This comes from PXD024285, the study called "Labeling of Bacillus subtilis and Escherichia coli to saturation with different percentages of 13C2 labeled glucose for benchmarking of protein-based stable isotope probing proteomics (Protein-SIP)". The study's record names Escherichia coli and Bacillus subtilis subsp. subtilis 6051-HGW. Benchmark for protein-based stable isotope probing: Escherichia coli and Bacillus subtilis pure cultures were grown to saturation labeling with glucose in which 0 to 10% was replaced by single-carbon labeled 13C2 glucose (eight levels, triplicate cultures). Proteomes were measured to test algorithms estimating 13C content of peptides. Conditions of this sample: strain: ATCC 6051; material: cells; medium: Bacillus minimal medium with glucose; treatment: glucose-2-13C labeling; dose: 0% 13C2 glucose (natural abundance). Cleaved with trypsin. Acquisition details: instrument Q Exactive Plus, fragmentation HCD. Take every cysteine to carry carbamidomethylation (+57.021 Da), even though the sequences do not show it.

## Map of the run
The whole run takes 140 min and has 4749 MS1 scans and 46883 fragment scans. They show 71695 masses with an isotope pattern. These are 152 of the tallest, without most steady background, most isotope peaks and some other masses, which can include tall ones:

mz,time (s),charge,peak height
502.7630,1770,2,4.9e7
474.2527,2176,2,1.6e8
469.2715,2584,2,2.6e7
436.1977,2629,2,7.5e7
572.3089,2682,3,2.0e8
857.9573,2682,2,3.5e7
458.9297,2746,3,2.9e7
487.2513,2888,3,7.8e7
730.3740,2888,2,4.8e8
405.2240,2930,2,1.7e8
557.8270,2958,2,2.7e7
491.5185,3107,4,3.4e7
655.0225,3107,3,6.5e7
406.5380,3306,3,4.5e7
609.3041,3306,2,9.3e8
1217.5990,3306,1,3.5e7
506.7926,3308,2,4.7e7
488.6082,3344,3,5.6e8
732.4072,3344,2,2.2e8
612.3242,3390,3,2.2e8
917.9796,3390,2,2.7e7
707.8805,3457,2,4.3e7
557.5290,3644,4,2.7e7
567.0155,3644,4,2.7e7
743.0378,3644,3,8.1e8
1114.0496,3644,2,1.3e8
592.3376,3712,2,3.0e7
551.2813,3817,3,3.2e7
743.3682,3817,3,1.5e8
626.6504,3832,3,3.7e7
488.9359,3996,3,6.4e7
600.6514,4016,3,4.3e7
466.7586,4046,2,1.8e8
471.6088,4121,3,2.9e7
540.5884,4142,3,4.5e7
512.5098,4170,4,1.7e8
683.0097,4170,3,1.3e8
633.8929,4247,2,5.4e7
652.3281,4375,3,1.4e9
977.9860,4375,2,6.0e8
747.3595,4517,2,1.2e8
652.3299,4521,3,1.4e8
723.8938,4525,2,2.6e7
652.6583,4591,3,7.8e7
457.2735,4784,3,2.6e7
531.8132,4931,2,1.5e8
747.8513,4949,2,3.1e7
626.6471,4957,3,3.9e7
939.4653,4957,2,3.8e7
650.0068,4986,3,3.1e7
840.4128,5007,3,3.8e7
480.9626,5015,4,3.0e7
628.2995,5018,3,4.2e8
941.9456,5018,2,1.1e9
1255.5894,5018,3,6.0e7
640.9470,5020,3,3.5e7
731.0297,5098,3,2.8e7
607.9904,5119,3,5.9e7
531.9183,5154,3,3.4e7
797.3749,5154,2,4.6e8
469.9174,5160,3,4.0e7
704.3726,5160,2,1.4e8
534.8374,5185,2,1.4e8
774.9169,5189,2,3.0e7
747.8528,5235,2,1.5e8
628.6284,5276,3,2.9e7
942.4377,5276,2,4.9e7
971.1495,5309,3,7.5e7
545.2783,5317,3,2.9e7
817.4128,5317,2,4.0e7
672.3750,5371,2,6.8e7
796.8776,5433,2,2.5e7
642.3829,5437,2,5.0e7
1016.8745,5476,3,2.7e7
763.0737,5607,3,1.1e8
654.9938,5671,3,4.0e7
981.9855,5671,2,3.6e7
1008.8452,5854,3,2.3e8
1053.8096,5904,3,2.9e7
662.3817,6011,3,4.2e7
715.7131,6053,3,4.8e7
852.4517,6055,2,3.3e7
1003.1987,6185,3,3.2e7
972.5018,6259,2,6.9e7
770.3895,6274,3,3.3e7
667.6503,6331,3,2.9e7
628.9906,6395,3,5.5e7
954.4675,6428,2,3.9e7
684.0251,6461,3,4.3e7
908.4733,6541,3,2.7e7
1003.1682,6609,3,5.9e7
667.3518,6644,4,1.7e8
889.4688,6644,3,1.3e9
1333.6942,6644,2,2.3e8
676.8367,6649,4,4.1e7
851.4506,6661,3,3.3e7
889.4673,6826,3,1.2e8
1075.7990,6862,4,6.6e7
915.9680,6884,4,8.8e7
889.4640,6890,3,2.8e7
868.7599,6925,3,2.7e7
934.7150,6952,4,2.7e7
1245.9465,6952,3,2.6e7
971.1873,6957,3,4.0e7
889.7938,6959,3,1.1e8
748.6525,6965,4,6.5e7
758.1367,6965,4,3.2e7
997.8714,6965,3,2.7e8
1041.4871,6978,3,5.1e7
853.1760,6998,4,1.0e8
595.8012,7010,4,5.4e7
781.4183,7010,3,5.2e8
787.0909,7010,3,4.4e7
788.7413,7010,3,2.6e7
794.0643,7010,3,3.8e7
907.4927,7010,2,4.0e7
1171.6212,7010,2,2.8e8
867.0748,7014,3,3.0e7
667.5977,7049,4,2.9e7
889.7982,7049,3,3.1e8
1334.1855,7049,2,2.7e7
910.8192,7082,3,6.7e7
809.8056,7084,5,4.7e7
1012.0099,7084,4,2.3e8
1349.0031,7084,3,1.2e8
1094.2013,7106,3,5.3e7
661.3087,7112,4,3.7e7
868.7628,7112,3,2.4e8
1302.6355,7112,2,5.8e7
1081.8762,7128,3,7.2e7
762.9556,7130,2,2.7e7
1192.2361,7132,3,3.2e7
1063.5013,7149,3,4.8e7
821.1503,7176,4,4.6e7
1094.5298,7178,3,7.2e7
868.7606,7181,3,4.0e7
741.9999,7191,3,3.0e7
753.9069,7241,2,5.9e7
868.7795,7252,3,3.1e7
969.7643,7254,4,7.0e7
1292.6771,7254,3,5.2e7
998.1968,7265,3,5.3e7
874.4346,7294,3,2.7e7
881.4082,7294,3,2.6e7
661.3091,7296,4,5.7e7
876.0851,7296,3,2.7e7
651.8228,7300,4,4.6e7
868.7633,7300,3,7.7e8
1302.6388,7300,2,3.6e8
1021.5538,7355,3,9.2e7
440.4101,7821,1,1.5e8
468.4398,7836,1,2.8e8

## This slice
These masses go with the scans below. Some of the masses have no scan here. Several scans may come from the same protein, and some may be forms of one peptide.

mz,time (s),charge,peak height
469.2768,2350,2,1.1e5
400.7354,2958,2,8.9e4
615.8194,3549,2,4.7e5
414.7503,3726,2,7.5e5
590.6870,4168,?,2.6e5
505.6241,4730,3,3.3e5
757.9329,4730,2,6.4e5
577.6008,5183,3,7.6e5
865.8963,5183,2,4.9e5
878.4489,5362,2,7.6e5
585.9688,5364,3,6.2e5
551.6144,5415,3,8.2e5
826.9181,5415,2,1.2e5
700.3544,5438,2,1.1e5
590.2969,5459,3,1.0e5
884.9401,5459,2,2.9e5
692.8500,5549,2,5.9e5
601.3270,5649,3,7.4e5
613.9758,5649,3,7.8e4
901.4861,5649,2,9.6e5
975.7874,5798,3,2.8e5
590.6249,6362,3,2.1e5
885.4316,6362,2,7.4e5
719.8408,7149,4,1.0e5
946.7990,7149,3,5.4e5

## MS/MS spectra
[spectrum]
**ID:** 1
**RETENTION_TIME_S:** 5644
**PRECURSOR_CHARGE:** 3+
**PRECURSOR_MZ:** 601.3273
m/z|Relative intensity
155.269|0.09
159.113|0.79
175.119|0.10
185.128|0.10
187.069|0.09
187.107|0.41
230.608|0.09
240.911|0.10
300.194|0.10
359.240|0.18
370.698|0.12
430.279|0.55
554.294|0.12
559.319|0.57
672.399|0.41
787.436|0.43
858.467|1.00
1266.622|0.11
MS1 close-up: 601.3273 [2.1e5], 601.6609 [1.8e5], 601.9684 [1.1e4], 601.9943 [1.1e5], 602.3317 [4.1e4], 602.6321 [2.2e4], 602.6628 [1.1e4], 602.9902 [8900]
Proposed peptides:
1. SVIASGGVSSVADLEALAR	99%
Source protein: 1-(5-phosphoribosyl)-5-[(5-phosphoribosylamino)methylideneamino] imidazole-4-carboxamide isomerase (hisA, O35006)
Fragment matches:
| m/z | ion |
|---|---|
| 159.113 | a2 |
| 175.119 | y1 |
| 185.128 | internal IA |
| 187.069 | internal AD |
| 187.107 | b2 |
| 300.194 | b3 |
| 359.240 | y3 |
| 430.279 | y4 |
| 554.294 | b7-H2O |
| 559.319 | y5 |
| 672.399 | y6 |
| 787.436 | y7 |
| 858.467 | y8 |

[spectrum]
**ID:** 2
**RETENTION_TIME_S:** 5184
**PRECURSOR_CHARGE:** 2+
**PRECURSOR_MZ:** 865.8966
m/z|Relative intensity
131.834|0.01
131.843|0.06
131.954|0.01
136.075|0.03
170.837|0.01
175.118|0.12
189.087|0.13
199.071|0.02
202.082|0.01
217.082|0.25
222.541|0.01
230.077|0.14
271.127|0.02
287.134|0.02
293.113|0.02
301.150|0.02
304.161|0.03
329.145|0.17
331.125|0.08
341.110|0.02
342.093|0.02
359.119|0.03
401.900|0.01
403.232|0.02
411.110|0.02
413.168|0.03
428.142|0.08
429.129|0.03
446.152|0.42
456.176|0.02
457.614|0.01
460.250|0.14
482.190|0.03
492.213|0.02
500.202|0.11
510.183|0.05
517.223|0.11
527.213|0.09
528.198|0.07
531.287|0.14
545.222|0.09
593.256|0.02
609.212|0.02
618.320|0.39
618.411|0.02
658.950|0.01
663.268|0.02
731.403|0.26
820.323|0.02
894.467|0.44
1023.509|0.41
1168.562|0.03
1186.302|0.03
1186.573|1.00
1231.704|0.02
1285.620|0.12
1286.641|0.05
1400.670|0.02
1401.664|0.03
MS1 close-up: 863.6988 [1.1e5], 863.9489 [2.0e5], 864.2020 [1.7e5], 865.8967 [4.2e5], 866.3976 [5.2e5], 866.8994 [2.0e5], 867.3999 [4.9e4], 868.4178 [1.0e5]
Proposed peptides:
1. SENDVYEYLSAGVER	99%
Source protein: 1-(5-phosphoribosyl)-5-[(5-phosphoribosylamino)methylideneamino] imidazole-4-carboxamide isomerase (hisA, O35006)
Fragment matches:
| m/z | ion |
|---|---|
| 136.075 | imm Y |
| 175.118 | y1 |
| 189.087 | a2 |
| 199.071 | b2-H2O |
| 202.082 | internal ND-CO |
| 217.082 | b2 |
| 230.077 | internal ND |
| 287.134 | y2-NH3 |
| 293.113 | internal YE |
| 304.161 | y2 |
| 329.145 | internal NDV |
| 331.125 | b3 |
| 341.110 | internal END-H2O |
| 359.119 | internal END |
| 403.232 | y3 |
| 428.142 | b4-H2O |
| 429.129 | b4-NH3 |
| 446.152 | b4 |
| 456.176 | internal YEY |
| 460.250 | y4 |
| 517.223 | a5 |
| 527.213 | b5-H2O |
| 528.198 | b5-NH3 |
| 531.287 | y5 |
| 545.222 | b5 |
| 618.320 | y6 |
| 731.403 | y7 |
| 894.467 | y8 |
| 1023.509 | y9 |
| 1168.562 | y10-H2O |
| 1186.573 | y10 |
| 1400.670 | y12 |
| 1401.664 | y12 iso1 |

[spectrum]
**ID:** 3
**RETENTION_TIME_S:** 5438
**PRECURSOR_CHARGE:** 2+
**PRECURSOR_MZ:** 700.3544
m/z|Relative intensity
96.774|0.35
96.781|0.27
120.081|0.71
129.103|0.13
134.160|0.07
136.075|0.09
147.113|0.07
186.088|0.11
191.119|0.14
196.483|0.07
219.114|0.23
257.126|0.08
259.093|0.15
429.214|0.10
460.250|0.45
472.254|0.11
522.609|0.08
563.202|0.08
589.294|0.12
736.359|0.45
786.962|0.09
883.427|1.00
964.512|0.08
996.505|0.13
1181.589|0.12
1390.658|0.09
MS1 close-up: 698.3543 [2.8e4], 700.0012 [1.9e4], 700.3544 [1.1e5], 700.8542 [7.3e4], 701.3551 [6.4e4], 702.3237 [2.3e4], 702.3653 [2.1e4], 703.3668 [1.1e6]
Proposed peptides:
1. FAANLFFEPSTR	99%
Source protein: Aspartate carbamoyltransferase catalytic subunit (pyrB, P05654)
Fragment matches:
| m/z | ion |
|---|---|
| 120.081 | imm F |
| 186.088 | internal AN |
| 191.119 | a2 |
| 219.114 | b2 |
| 460.250 | y4 |
| 589.294 | y5 |
| 736.359 | y6 |
| 883.427 | y7 |
| 996.505 | y8 |
| 1181.589 | y10 |

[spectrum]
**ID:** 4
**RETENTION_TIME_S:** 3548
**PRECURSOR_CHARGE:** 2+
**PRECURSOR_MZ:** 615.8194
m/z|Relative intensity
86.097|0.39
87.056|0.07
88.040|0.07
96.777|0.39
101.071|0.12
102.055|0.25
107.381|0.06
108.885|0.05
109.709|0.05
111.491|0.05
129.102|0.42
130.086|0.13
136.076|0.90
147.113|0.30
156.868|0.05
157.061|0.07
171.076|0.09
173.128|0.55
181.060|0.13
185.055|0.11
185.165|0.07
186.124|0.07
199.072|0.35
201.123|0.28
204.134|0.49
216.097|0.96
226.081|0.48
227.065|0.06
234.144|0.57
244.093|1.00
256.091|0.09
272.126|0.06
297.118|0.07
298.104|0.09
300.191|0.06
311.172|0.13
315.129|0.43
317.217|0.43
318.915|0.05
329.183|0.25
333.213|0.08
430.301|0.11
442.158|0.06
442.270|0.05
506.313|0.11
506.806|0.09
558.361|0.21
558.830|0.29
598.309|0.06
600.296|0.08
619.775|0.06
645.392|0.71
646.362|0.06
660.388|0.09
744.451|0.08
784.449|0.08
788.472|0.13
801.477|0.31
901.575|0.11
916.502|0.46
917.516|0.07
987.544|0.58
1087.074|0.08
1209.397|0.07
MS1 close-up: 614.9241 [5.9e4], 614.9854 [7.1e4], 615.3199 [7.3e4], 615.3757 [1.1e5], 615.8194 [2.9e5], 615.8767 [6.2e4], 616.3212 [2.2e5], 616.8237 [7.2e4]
Proposed peptides:
1. NEADGVSGAIIGK	99%
Source protein: 1-(5-phosphoribosyl)-5-[(5-phosphoribosylamino)methylideneamino] imidazole-4-carboxamide isomerase (hisA, O35006)
Fragment matches:
| m/z | ion |
|---|---|
| 86.097 | imm L/I |
| 87.056 | a1 |
| 88.040 | imm D |
| 102.055 | imm E |
| 129.102 | y1-H2O |
| 130.086 | y1-NH3 |
| 147.113 | y1 |
| 186.124 | y2-H2O |
| 204.134 | y2 |
| 216.097 | a2 |
| 226.081 | b2-H2O |
| 227.065 | b2-NH3 |
| 244.093 | b2 |
| 297.118 | b3-H2O |
| 298.104 | b3-NH3 |
| 300.191 | y3-NH3 |
| 315.129 | b3 |
| 317.217 | y3 |
| 430.301 | y4 |
| 558.361 | y6 |
| 645.392 | y7 |
| 744.451 | y8 |
| 784.449 | y9-NH3 |
| 801.477 | y9 |
| 916.502 | y10 |
| 987.544 | y11 |
Likely also present: LSQLKDVLVSK, 2+, precursor 615.38. Ions: b2 201.123, y2 234.144, b3 329.183, y3 333.213, y6 660.388, y8 901.575

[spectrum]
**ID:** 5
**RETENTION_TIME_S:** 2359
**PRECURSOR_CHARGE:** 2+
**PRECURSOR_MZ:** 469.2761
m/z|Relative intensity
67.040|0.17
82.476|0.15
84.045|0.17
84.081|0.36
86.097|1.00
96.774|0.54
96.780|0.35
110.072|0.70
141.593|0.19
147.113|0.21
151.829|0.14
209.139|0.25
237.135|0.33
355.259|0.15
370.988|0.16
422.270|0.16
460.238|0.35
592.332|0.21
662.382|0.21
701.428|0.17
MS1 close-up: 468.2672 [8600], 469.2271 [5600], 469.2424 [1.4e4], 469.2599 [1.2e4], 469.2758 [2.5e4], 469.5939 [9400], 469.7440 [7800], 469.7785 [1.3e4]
Proposed peptides:
1. HVIEIAQK	80%
Source protein: 1-(5-phosphoribosyl)-5-[(5-phosphoribosylamino)methylideneamino] imidazole-4-carboxamide isomerase (hisA, O35006), if the peptide is right
Fragment matches:
| m/z | ion |
|---|---|
| 84.045 | imm E-H2O |
| 84.081 | imm K-NH3 |
| 86.097 | imm L/I |
| 110.072 | imm H |
| 147.113 | y1 |
| 209.139 | a2 |
| 237.135 | b2 |
| 701.428 | y6 |

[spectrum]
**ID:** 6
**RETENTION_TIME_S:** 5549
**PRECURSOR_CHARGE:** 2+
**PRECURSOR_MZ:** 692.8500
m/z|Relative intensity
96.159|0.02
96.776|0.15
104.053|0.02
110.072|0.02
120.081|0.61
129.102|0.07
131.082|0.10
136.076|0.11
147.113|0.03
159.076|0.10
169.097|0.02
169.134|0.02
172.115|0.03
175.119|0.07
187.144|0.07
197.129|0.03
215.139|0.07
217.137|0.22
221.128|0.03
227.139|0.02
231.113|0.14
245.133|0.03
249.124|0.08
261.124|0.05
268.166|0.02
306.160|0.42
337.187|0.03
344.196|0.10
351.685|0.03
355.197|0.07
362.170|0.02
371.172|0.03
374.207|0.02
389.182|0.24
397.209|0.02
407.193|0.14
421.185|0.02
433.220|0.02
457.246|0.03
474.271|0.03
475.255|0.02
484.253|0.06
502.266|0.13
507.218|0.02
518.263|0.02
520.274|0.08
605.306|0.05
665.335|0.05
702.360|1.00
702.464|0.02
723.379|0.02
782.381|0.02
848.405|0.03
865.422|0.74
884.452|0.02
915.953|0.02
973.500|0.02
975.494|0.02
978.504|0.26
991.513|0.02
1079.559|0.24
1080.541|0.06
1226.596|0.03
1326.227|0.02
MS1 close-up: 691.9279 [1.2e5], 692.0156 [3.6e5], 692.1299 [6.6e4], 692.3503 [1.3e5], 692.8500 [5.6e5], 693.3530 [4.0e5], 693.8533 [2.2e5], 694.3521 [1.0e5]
Proposed peptides:
1. SAFTLYPAIDMR	99%
Source protein: 1-(5-phosphoribosyl)-5-[(5-phosphoribosylamino)methylideneamino] imidazole-4-carboxamide isomerase (hisA, O35006)
Fragment matches:
| m/z | ion |
|---|---|
| 104.053 | imm M |
| 120.081 | imm F |
| 131.082 | a2 |
| 136.076 | imm Y |
| 159.076 | b2 |
| 169.097 | internal PA |
| 175.119 | y1 |
| 187.144 | internal TL-CO |
| 197.129 | internal TL-H2O |
| 215.139 | internal TL |
| 221.128 | internal FT-CO |
| 231.113 | internal FT-H2O |
| 249.124 | internal FT |
| 261.124 | internal YP |
| 306.160 | y2 |
| 351.685 | y6 2+ |
| 374.207 | internal LYP |
| 389.182 | b4-H2O |
| 397.209 | internal PAID |
| 407.193 | b4 |
| 421.185 | y3 |
| 433.220 | y7 2+ |
| 475.255 | internal TLYP |
| 502.266 | b5-H2O |
| 520.274 | b5 |
| 605.306 | y5 |
| 665.335 | b6-H2O |
| 702.360 | y6 |
| 848.405 | y7-NH3 |
| 865.422 | y7 |
| 978.504 | y8 |
| 1079.559 | b10 |

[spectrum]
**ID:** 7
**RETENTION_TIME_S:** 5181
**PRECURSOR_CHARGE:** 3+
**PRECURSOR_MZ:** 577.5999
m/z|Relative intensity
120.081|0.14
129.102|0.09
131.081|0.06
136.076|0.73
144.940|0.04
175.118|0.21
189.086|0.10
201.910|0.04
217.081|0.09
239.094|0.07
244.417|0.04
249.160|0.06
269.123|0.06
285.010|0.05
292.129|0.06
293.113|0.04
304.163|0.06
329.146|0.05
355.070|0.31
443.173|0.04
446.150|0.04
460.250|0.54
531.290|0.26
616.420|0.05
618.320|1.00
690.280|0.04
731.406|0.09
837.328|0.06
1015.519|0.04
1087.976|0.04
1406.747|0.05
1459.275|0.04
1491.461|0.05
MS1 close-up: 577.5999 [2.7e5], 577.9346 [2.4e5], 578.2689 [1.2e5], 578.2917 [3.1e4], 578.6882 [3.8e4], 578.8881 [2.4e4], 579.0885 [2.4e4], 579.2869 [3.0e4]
Same neutral mass as scan 2, in a different charge state and at about the same time. The peaks in common include scan 2's b2, b4, y1, y2, y4, y5, y6 and y7.
Proposed peptides:
1. SENDVYEYLSAGVER	99%
Source protein: 1-(5-phosphoribosyl)-5-[(5-phosphoribosylamino)methylideneamino] imidazole-4-carboxamide isomerase (hisA, O35006)
Fragment matches:
| m/z | ion |
|---|---|
| 136.076 | imm Y |
| 175.118 | y1 |
| 189.086 | a2 |
| 217.081 | b2 |
| 293.113 | internal YE |
| 304.163 | y2 |
| 329.146 | internal NDV |
| 446.150 | b4 |
| 460.250 | y4 |
| 531.290 | y5 |
| 618.320 | y6 |
| 690.280 | b6-H2O |
| 731.406 | y7 |
| 837.328 | b7 |

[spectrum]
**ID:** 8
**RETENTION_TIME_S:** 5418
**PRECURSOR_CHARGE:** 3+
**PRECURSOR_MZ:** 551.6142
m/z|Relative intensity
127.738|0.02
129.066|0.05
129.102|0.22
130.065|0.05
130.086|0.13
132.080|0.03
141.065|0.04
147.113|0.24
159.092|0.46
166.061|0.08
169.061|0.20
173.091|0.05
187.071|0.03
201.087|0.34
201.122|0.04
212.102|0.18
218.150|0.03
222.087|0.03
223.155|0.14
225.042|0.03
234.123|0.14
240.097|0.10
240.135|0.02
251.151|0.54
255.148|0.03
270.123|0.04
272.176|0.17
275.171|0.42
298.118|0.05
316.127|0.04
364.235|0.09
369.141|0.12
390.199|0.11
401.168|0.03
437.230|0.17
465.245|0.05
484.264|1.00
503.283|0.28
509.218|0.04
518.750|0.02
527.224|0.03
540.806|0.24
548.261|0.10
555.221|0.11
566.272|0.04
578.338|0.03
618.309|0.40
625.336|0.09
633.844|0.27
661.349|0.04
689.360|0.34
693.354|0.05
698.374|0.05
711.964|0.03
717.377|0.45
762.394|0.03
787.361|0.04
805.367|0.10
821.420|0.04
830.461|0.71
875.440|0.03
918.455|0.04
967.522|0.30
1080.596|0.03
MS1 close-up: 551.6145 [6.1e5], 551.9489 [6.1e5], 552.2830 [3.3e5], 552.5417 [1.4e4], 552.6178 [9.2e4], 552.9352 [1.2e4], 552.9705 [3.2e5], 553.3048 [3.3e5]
Proposed peptides:
1. EGAEWIHLVDLDGAK	99%
Source protein: 1-(5-phosphoribosyl)-5-[(5-phosphoribosylamino)methylideneamino] imidazole-4-carboxamide isomerase (hisA, O35006)
Fragment matches:
| m/z | ion |
|---|---|
| 129.066 | internal GA |
| 129.102 | y1-H2O |
| 130.086 | y1-NH3 |
| 147.113 | y1 |
| 159.092 | imm W |
| 169.061 | b2-H2O |
| 173.091 | internal AE-CO |
| 187.071 | b2 |
| 201.087 | internal AE |
| 201.122 | y2-NH3 |
| 218.150 | y2 |
| 223.155 | internal IH-CO |
| 240.097 | b3-H2O |
| 251.151 | internal IH |
| 275.171 | y3 |
| 298.118 | internal EW-H2O |
| 316.127 | internal EW |
| 364.235 | internal IHL |
| 369.141 | b4-H2O |
| 390.199 | y4 |
| 401.168 | internal DLDG |
| 437.230 | internal WIH |
| 465.245 | internal HLVD |
| 484.264 | y9 2+ |
| 503.283 | y5 |
| 540.806 | y10 2+ |
| 555.221 | b5-H2O |
| 566.272 | internal EWIH |
| 618.309 | y6 |
| 625.336 | y11-NH3 2+ |
| 633.844 | y11 2+ |
| 689.360 | y12-H2O 2+ |
| 717.377 | y7 |
| 762.394 | y14 2+ |
| 805.367 | b7-H2O |
| 830.461 | y8 |
| 918.455 | b8-H2O |
| 967.522 | y9 |
| 1080.596 | y10 |

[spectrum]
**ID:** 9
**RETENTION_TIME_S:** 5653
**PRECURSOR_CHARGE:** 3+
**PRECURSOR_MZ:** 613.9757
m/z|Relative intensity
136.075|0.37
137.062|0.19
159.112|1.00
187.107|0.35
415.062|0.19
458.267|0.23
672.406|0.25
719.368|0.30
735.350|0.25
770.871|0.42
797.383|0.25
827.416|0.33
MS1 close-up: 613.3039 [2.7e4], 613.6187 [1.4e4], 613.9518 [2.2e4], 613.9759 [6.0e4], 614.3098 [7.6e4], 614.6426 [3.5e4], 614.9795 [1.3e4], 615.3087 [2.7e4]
Proposed peptides:
1. SVIASGGVSSVADLEALAR with a calcium ion in place of two protons (+37.947 Da); the site is not settled	40%
Source protein: 1-(5-phosphoribosyl)-5-[(5-phosphoribosylamino)methylideneamino] imidazole-4-carboxamide isomerase (hisA, O35006), if the peptide is right
Fragment matches:
| m/z | ion |
|---|---|
| 159.112 | a2 |
| 187.107 | b2 |
| 458.267 | b5 |
| 672.406 | y6 |
| 735.350 | y15 2+ |
| 770.871 | y16 2+ |
| 827.416 | y17 2+ |

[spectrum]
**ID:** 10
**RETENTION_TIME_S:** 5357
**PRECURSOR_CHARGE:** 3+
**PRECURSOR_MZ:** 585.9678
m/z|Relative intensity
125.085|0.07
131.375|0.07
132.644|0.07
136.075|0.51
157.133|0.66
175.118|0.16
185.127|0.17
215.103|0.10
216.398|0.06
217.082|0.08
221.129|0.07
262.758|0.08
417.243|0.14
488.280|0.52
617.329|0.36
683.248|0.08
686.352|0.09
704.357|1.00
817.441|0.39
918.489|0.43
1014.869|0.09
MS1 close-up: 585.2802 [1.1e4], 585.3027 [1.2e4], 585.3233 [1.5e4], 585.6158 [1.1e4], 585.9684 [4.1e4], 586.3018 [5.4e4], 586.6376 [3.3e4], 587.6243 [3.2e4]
Proposed peptides:
1. ALYTNQFTLSEALER	99%
Source protein: 1-(5-phosphoribosyl)-5-[(5-phosphoribosylamino)methylideneamino] imidazole-4-carboxamide isomerase (hisA, O35006)
Fragment matches:
| m/z | ion |
|---|---|
| 136.075 | imm Y |
| 157.133 | a2 |
| 175.118 | y1 |
| 185.127 | b2 |
| 217.082 | internal SE |
| 417.243 | y3 |
| 488.280 | y4 |
| 617.329 | y5 |
| 686.352 | y6-H2O |
| 704.357 | y6 |
| 817.441 | y7 |
| 918.489 | y8 |

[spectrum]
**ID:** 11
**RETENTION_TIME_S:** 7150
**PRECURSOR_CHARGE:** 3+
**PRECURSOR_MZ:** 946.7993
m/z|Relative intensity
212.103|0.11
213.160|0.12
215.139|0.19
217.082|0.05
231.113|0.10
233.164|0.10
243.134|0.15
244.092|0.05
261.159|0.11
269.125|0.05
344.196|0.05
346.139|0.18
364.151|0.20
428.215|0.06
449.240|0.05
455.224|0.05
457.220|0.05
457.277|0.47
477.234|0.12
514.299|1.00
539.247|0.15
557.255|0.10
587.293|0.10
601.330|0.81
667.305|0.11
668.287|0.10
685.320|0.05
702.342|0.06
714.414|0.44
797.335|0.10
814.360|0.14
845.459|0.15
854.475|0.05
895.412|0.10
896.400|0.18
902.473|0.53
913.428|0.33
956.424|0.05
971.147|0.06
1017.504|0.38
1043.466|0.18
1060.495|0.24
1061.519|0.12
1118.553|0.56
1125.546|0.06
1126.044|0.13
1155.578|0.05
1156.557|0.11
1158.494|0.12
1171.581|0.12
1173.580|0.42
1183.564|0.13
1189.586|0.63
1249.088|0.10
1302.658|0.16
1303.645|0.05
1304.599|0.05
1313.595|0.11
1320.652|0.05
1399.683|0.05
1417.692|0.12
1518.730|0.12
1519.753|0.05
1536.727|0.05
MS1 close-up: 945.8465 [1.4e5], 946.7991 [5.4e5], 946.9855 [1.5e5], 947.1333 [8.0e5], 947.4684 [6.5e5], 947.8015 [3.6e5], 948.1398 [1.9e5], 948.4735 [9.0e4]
Proposed peptides:
1. ELANEGAEVFIFTDIATDGMLSGPNVK	99%
Source protein: 1-(5-phosphoribosyl)-5-[(5-phosphoribosylamino)methylideneamino] imidazole-4-carboxamide isomerase (hisA, O35006)
Fragment matches:
| m/z | ion |
|---|---|
| 212.103 | internal PN |
| 215.139 | a2 |
| 217.082 | internal TD |
| 233.164 | internal FI-CO |
| 243.134 | b2 |
| 244.092 | internal NE |
| 261.159 | internal FI |
| 269.125 | internal GPN |
| 346.139 | internal FTD-H2O |
| 364.151 | internal FTD |
| 428.215 | b4 |
| 457.277 | y4 |
| 477.234 | internal IFTD |
| 514.299 | y5 |
| 539.247 | b5-H2O |
| 557.255 | b5 |
| 601.330 | y6 |
| 667.305 | b7-H2O |
| 668.287 | b7-NH3 |
| 685.320 | b7 |
| 714.414 | y7 |
| 797.335 | b8-NH3 |
| 814.360 | b8 |
| 845.459 | y8 |
| 895.412 | b9-H2O |
| 896.400 | b9-NH3 |
| 902.473 | y9 |
| 913.428 | b9 |
| 1017.504 | y10 |
| 1043.466 | b10-NH3 |
| 1060.495 | b10 |
| 1118.553 | y11 |
| 1155.578 | b11-H2O |
| 1156.557 | b11-NH3 |
| 1171.581 | y12-H2O |
| 1173.580 | b11 |
| 1189.586 | y12 |
| 1302.658 | y13 |
| 1320.652 | b12 |
| 1399.683 | y14-H2O |
| 1417.692 | y14 |
| 1518.730 | y15 |
| 1536.727 | b14 |

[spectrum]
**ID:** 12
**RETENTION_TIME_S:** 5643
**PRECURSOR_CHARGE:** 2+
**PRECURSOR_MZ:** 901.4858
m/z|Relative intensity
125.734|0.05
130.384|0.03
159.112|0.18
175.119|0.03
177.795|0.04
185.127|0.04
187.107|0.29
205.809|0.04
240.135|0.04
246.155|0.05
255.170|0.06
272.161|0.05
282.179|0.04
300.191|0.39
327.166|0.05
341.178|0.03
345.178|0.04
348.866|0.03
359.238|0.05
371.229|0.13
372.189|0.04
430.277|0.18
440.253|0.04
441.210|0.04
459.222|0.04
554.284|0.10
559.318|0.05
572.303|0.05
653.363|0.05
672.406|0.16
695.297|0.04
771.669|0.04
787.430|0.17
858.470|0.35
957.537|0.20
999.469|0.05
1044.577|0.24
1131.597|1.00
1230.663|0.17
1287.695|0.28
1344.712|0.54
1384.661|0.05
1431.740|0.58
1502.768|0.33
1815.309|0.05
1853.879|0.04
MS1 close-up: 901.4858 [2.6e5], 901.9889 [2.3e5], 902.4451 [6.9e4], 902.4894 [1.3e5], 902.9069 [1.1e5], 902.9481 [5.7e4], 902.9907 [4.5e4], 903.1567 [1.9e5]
The same neutral mass as scan 1, in a different charge state and at about the same time. Shared peaks include that scan's b3, y1, y3, y4, y5, y6, y7 and y8.
Proposed peptides:
1. SVIASGGVSSVADLEALAR	99%
Source protein: 1-(5-phosphoribosyl)-5-[(5-phosphoribosylamino)methylideneamino] imidazole-4-carboxamide isomerase (hisA, O35006)
Fragment matches:
| m/z | ion |
|---|---|
| 159.112 | a2 |
| 175.119 | y1 |
| 185.127 | internal IA |
| 187.107 | b2 |
| 246.155 | y2 |
| 272.161 | internal IAS |
| 282.179 | b3-H2O |
| 300.191 | b3 |
| 345.178 | internal SSVA |
| 359.238 | y3 |
| 371.229 | b4 |
| 430.277 | y4 |
| 440.253 | b5-H2O |
| 554.284 | b7-H2O |
| 559.318 | y5 |
| 572.303 | b7 |
| 653.363 | b8-H2O |
| 672.406 | y6 |
| 787.430 | y7 |
| 858.470 | y8 |
| 957.537 | y9 |
| 1044.577 | y10 |
| 1131.597 | y11 |
| 1230.663 | y12 |
| 1287.695 | y13 |
| 1344.712 | y14 |
| 1431.740 | y15 |
| 1502.768 | y16 |

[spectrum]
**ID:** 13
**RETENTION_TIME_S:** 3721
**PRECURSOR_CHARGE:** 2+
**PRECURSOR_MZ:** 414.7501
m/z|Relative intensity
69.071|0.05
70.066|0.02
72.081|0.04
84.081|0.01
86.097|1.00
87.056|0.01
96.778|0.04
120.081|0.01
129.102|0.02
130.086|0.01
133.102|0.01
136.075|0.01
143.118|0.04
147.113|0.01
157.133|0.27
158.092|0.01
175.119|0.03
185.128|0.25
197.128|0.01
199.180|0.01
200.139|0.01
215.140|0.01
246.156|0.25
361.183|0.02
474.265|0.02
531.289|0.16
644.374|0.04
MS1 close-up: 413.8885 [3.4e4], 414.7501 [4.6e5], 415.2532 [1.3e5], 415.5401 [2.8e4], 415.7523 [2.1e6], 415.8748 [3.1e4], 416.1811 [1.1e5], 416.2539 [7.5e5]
Proposed peptides:
1. IAIGLDAR	99%
Source protein: 1-(5-phosphoribosyl)-5-[(5-phosphoribosylamino)methylideneamino] imidazole-4-carboxamide isomerase (hisA, O35006)
Fragment matches:
| m/z | ion |
|---|---|
| 86.097 | imm L/I |
| 157.133 | a2 |
| 158.092 | y1-NH3 |
| 175.119 | y1 |
| 185.128 | b2 |
| 246.156 | y2 |
| 361.183 | y3 |
| 474.265 | y4 |
| 531.289 | y5 |
| 644.374 | y6 |

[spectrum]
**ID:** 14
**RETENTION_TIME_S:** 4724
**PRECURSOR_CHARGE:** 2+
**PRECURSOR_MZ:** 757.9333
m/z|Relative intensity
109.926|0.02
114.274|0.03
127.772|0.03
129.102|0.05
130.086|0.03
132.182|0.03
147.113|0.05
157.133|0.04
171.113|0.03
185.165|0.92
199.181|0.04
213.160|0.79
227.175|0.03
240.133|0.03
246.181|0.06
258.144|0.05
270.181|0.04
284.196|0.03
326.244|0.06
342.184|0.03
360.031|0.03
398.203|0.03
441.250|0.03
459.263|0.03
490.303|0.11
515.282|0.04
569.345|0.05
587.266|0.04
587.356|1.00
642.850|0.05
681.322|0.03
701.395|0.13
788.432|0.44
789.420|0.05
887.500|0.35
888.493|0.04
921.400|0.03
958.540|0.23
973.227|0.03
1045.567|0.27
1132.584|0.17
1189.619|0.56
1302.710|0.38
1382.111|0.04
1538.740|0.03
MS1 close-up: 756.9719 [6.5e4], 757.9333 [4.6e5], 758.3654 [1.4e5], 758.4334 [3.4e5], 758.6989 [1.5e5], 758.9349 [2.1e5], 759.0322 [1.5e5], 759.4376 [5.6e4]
Proposed peptides:
1. VILGSSAVSNPPFVK	99%
Source protein: 1-(5-phosphoribosyl)-5-[(5-phosphoribosylamino)methylideneamino] imidazole-4-carboxamide isomerase (hisA, O35006)
Fragment matches:
| m/z | ion |
|---|---|
| 129.102 | y1-H2O |
| 130.086 | y1-NH3 |
| 147.113 | y1 |
| 171.113 | internal LG |
| 185.165 | a2 |
| 199.181 | internal IL-CO |
| 213.160 | b2 |
| 227.175 | internal IL |
| 240.133 | internal LGS-H2O |
| 246.181 | y2 |
| 258.144 | internal LGS |
| 284.196 | internal ILG |
| 326.244 | b3 |
| 342.184 | internal PPF |
| 398.203 | internal VSNP |
| 441.250 | internal PPFV |
| 490.303 | y4 |
| 587.356 | y5 |
| 642.850 | y13-H2O 2+ |
| 701.395 | y6 |
| 788.432 | y7 |
| 887.500 | y8 |
| 958.540 | y9 |
| 1045.567 | y10 |
| 1189.619 | y12 |
| 1302.710 | y13 |

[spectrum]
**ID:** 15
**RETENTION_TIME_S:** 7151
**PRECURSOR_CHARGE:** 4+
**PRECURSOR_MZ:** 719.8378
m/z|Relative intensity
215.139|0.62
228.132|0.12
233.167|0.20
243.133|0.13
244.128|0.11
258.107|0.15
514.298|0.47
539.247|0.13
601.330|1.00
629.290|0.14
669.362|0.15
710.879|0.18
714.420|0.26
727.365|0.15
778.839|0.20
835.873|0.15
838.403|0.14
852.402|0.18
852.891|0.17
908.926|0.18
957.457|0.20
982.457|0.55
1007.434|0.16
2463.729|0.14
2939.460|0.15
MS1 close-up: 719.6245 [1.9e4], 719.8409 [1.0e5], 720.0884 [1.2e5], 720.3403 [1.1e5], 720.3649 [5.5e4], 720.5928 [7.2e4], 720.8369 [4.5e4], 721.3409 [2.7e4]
Proposed peptides:
1. ELANEGAEVFIFTDIATDGMLSGPNVK plus a calcium ion in place of two protons (+37.947 Da), site not determined	40%
Source protein: 1-(5-phosphoribosyl)-5-[(5-phosphoribosylamino)methylideneamino] imidazole-4-carboxamide isomerase (hisA, O35006), if the peptide is right
Fragment matches:
| m/z | ion |
|---|---|
| 215.139 | a2 |
| 243.133 | b2 |
| 258.107 | internal EGA |
| 514.298 | y5 |
| 539.247 | b5-H2O |
| 601.330 | y6 |
| 714.420 | y7 |
| 778.839 | y15 2+ |
| 908.926 | y17 2+ |
| 982.457 | y18 2+ |

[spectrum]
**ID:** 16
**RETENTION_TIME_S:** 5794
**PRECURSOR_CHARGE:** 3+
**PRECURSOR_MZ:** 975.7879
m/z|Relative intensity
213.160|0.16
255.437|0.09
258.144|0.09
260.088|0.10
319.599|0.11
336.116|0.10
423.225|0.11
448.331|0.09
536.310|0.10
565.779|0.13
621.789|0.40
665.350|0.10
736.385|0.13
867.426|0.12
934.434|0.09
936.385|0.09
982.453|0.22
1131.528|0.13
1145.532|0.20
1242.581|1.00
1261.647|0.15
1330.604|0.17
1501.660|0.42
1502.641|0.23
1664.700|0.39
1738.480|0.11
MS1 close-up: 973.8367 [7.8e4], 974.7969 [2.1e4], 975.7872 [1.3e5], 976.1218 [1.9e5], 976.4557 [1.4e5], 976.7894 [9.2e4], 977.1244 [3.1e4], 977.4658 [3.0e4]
Proposed peptides:
1. LVQGDYNKETIYGDSPYDMAELFEK	90%
Source protein: 1-(5-phosphoribosyl)-5-[(5-phosphoribosylamino)methylideneamino] imidazole-4-carboxamide isomerase (hisA, O35006)
Fragment matches:
| m/z | ion |
|---|---|
| 213.160 | b2 |
| 258.144 | y2-H2O |
| 260.088 | internal GDS |
| 423.225 | y3 |
| 536.310 | y4 |
| 565.779 | b10-H2O 2+ |
| 621.789 | y10 2+ |
| 665.350 | y5 |
| 736.385 | y6 |
| 867.426 | y7 |
| 982.453 | y8 |
| 1131.528 | b10-NH3 |
| 1145.532 | y9 |
| 1242.581 | y10 |
| 1261.647 | b11 |
| 1501.660 | y13 |
| 1664.700 | y14 |

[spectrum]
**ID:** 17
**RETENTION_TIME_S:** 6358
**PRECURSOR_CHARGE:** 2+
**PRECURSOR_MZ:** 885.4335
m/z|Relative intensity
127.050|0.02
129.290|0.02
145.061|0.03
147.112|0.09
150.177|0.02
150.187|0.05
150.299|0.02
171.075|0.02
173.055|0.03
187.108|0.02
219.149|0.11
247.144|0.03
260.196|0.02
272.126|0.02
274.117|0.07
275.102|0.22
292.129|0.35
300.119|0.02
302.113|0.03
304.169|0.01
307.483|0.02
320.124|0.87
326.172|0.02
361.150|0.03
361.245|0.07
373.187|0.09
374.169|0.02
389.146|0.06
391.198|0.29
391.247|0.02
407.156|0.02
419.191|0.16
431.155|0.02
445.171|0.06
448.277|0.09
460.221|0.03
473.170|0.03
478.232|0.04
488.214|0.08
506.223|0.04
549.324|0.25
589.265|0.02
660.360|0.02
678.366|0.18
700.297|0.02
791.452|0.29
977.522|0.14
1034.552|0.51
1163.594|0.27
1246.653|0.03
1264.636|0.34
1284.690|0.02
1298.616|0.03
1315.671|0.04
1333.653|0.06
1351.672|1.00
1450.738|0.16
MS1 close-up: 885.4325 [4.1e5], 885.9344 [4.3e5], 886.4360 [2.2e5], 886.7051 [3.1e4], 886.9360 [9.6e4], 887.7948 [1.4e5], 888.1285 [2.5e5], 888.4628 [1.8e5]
Proposed peptides:
1. N(+0.98)GFVSTEGWLETSTLK	98%
Source protein: 1-(5-phosphoribosyl)-5-[(5-phosphoribosylamino)methylideneamino] imidazole-4-carboxamide isomerase (hisA, O35006)
Fragment matches:
| m/z | ion |
|---|---|
| 145.061 | a2 |
| 147.112 | y1 |
| 173.055 | b2 |
| 187.108 | internal VS |
| 219.149 | internal FV-CO |
| 247.144 | internal FV |
| 260.196 | y2 |
| 292.129 | a3 |
| 302.113 | b3-H2O |
| 320.124 | b3 |
| 361.245 | y3 |
| 391.198 | a4 |
| 419.191 | b4 |
| 448.277 | y4 |
| 478.232 | a5 |
| 488.214 | b5-H2O |
| 506.223 | b5 |
| 549.324 | y5 |
| 589.265 | b6-H2O |
| 660.360 | y6-H2O |
| 678.366 | y6 |
| 791.452 | y7 |
| 977.522 | y8 |
| 1034.552 | y9 |
| 1163.594 | y10 |
| 1264.636 | y11 |
| 1333.653 | y12-H2O |
| 1351.672 | y12 |
| 1450.738 | y13 |

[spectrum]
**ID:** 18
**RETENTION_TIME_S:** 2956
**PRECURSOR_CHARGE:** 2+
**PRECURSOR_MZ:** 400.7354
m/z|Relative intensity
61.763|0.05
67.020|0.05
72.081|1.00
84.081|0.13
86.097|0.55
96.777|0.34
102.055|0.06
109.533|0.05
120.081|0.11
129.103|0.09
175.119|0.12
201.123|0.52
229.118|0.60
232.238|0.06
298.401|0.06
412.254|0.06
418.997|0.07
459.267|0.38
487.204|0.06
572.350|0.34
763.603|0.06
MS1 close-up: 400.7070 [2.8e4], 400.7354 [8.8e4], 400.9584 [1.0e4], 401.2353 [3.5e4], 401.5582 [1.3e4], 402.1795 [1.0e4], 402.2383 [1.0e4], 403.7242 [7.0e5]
Proposed peptides:
1. VEIGGGIR	90%
Source protein: 1-(5-phosphoribosyl)-5-[(5-phosphoribosylamino)methylideneamino] imidazole-4-carboxamide isomerase (hisA, O35006)
Fragment matches:
| m/z | ion |
|---|---|
| 72.081 | imm V |
| 86.097 | imm L/I |
| 102.055 | imm E |
| 175.119 | y1 |
| 201.123 | a2 |
| 229.118 | b2 |
| 459.267 | y5 |
| 572.350 | y6 |

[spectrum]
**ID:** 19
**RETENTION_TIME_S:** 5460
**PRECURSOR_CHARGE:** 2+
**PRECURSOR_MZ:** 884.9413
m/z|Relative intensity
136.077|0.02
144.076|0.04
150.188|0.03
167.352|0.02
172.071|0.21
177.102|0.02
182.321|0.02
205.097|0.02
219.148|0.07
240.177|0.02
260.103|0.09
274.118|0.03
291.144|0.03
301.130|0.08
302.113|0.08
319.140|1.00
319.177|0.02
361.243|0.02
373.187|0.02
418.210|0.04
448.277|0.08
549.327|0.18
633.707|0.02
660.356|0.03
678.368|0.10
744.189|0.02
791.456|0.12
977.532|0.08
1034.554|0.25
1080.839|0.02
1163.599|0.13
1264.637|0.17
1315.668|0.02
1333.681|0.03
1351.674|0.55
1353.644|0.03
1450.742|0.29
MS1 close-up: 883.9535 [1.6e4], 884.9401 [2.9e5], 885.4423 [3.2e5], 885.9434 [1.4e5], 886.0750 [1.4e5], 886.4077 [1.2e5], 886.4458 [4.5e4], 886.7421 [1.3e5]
Compared with scan 17, the neutral mass is about 0.98 Da lighter. Recurring here: scan 17's y6, y7, y8, y9, y10, y11, y12 and y13. Shifted by that mass: scan 17's b2 to 172.071, b3 to 319.140, b4 to 418.210.
Proposed peptides:
1. NGFVSTEGWLETSTLK	99%
Source protein: 1-(5-phosphoribosyl)-5-[(5-phosphoribosylamino)methylideneamino] imidazole-4-carboxamide isomerase (hisA, O35006)
Fragment matches:
| m/z | ion |
|---|---|
| 144.076 | a2 |
| 172.071 | b2 |
| 177.102 | internal GF-CO |
| 205.097 | internal GF |
| 291.144 | a3 |
| 301.130 | b3-H2O |
| 302.113 | b3-NH3 |
| 319.140 | b3 |
| 361.243 | y3 |
| 418.210 | b4 |
| 448.277 | y4 |
| 549.327 | y5 |
| 660.356 | y6-H2O |
| 678.368 | y6 |
| 791.456 | y7 |
| 977.532 | y8 |
| 1034.554 | y9 |
| 1163.599 | y10 |
| 1264.637 | y11 |
| 1333.681 | y12-H2O |
| 1351.674 | y12 |
| 1450.742 | y13 |

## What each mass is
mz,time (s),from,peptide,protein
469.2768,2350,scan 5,HVIEIAQK (uncertain),"hisA, if the peptide is right"
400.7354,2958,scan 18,VEIGGGIR,hisA
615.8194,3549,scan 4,NEADGVSGAIIGK,hisA
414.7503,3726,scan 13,IAIGLDAR,hisA
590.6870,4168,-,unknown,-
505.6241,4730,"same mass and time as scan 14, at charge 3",VILGSSAVSNPPFVK,hisA
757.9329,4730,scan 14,VILGSSAVSNPPFVK,hisA
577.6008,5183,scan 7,SENDVYEYLSAGVER,hisA
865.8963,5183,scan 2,SENDVYEYLSAGVER,hisA
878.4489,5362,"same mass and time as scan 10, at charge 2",ALYTNQFTLSEALER,hisA
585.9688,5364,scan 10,ALYTNQFTLSEALER,hisA
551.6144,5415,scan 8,EGAEWIHLVDLDGAK,hisA
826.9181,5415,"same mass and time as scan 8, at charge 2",EGAEWIHLVDLDGAK,hisA
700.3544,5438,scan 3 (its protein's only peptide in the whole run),FAANLFFEPSTR,pyrB (rests on one peptide)
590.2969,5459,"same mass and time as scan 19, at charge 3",NGFVSTEGWLETSTLK,hisA
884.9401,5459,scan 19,NGFVSTEGWLETSTLK,hisA
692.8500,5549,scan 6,SAFTLYPAIDMR,hisA
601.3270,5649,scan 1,SVIASGGVSSVADLEALAR,hisA
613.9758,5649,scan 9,SVIASGGVSSVADLEALAR with a calcium ion in place of two protons (+37.947 Da) (unlocalised) (only a guess),"hisA, if the peptide is right"
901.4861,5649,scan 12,SVIASGGVSSVADLEALAR,hisA
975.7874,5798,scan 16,LVQGDYNKETIYGDSPYDMAELFEK,hisA
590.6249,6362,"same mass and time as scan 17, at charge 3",N(+0.98)GFVSTEGWLETSTLK,hisA
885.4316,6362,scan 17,N(+0.98)GFVSTEGWLETSTLK,hisA
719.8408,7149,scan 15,"ELANEGAEVFIFTDIATDGMLSGPNVK plus a calcium ion in place of two protons (+37.947 Da), site not determined (only a guess)","hisA, if the peptide is right"
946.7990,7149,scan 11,ELANEGAEVFIFTDIATDGMLSGPNVK,hisA

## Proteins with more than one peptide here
- Scans 1, 2, 4, 6, 7, 8, 10, 11, 12, 13, 14, 16, 17, 18 and 19: 12 peptides of 1-(5-phosphoribosyl)-5-[(5-phosphoribosylamino)methylideneamino] imidazole-4-carboxamide isomerase (hisA, O35006). These scans cover residues 2-13, 20-59, 80-117, 127-150, 157-183 and 195-241 of its 245 residues. Scans 5, 9 and 15 may belong here too.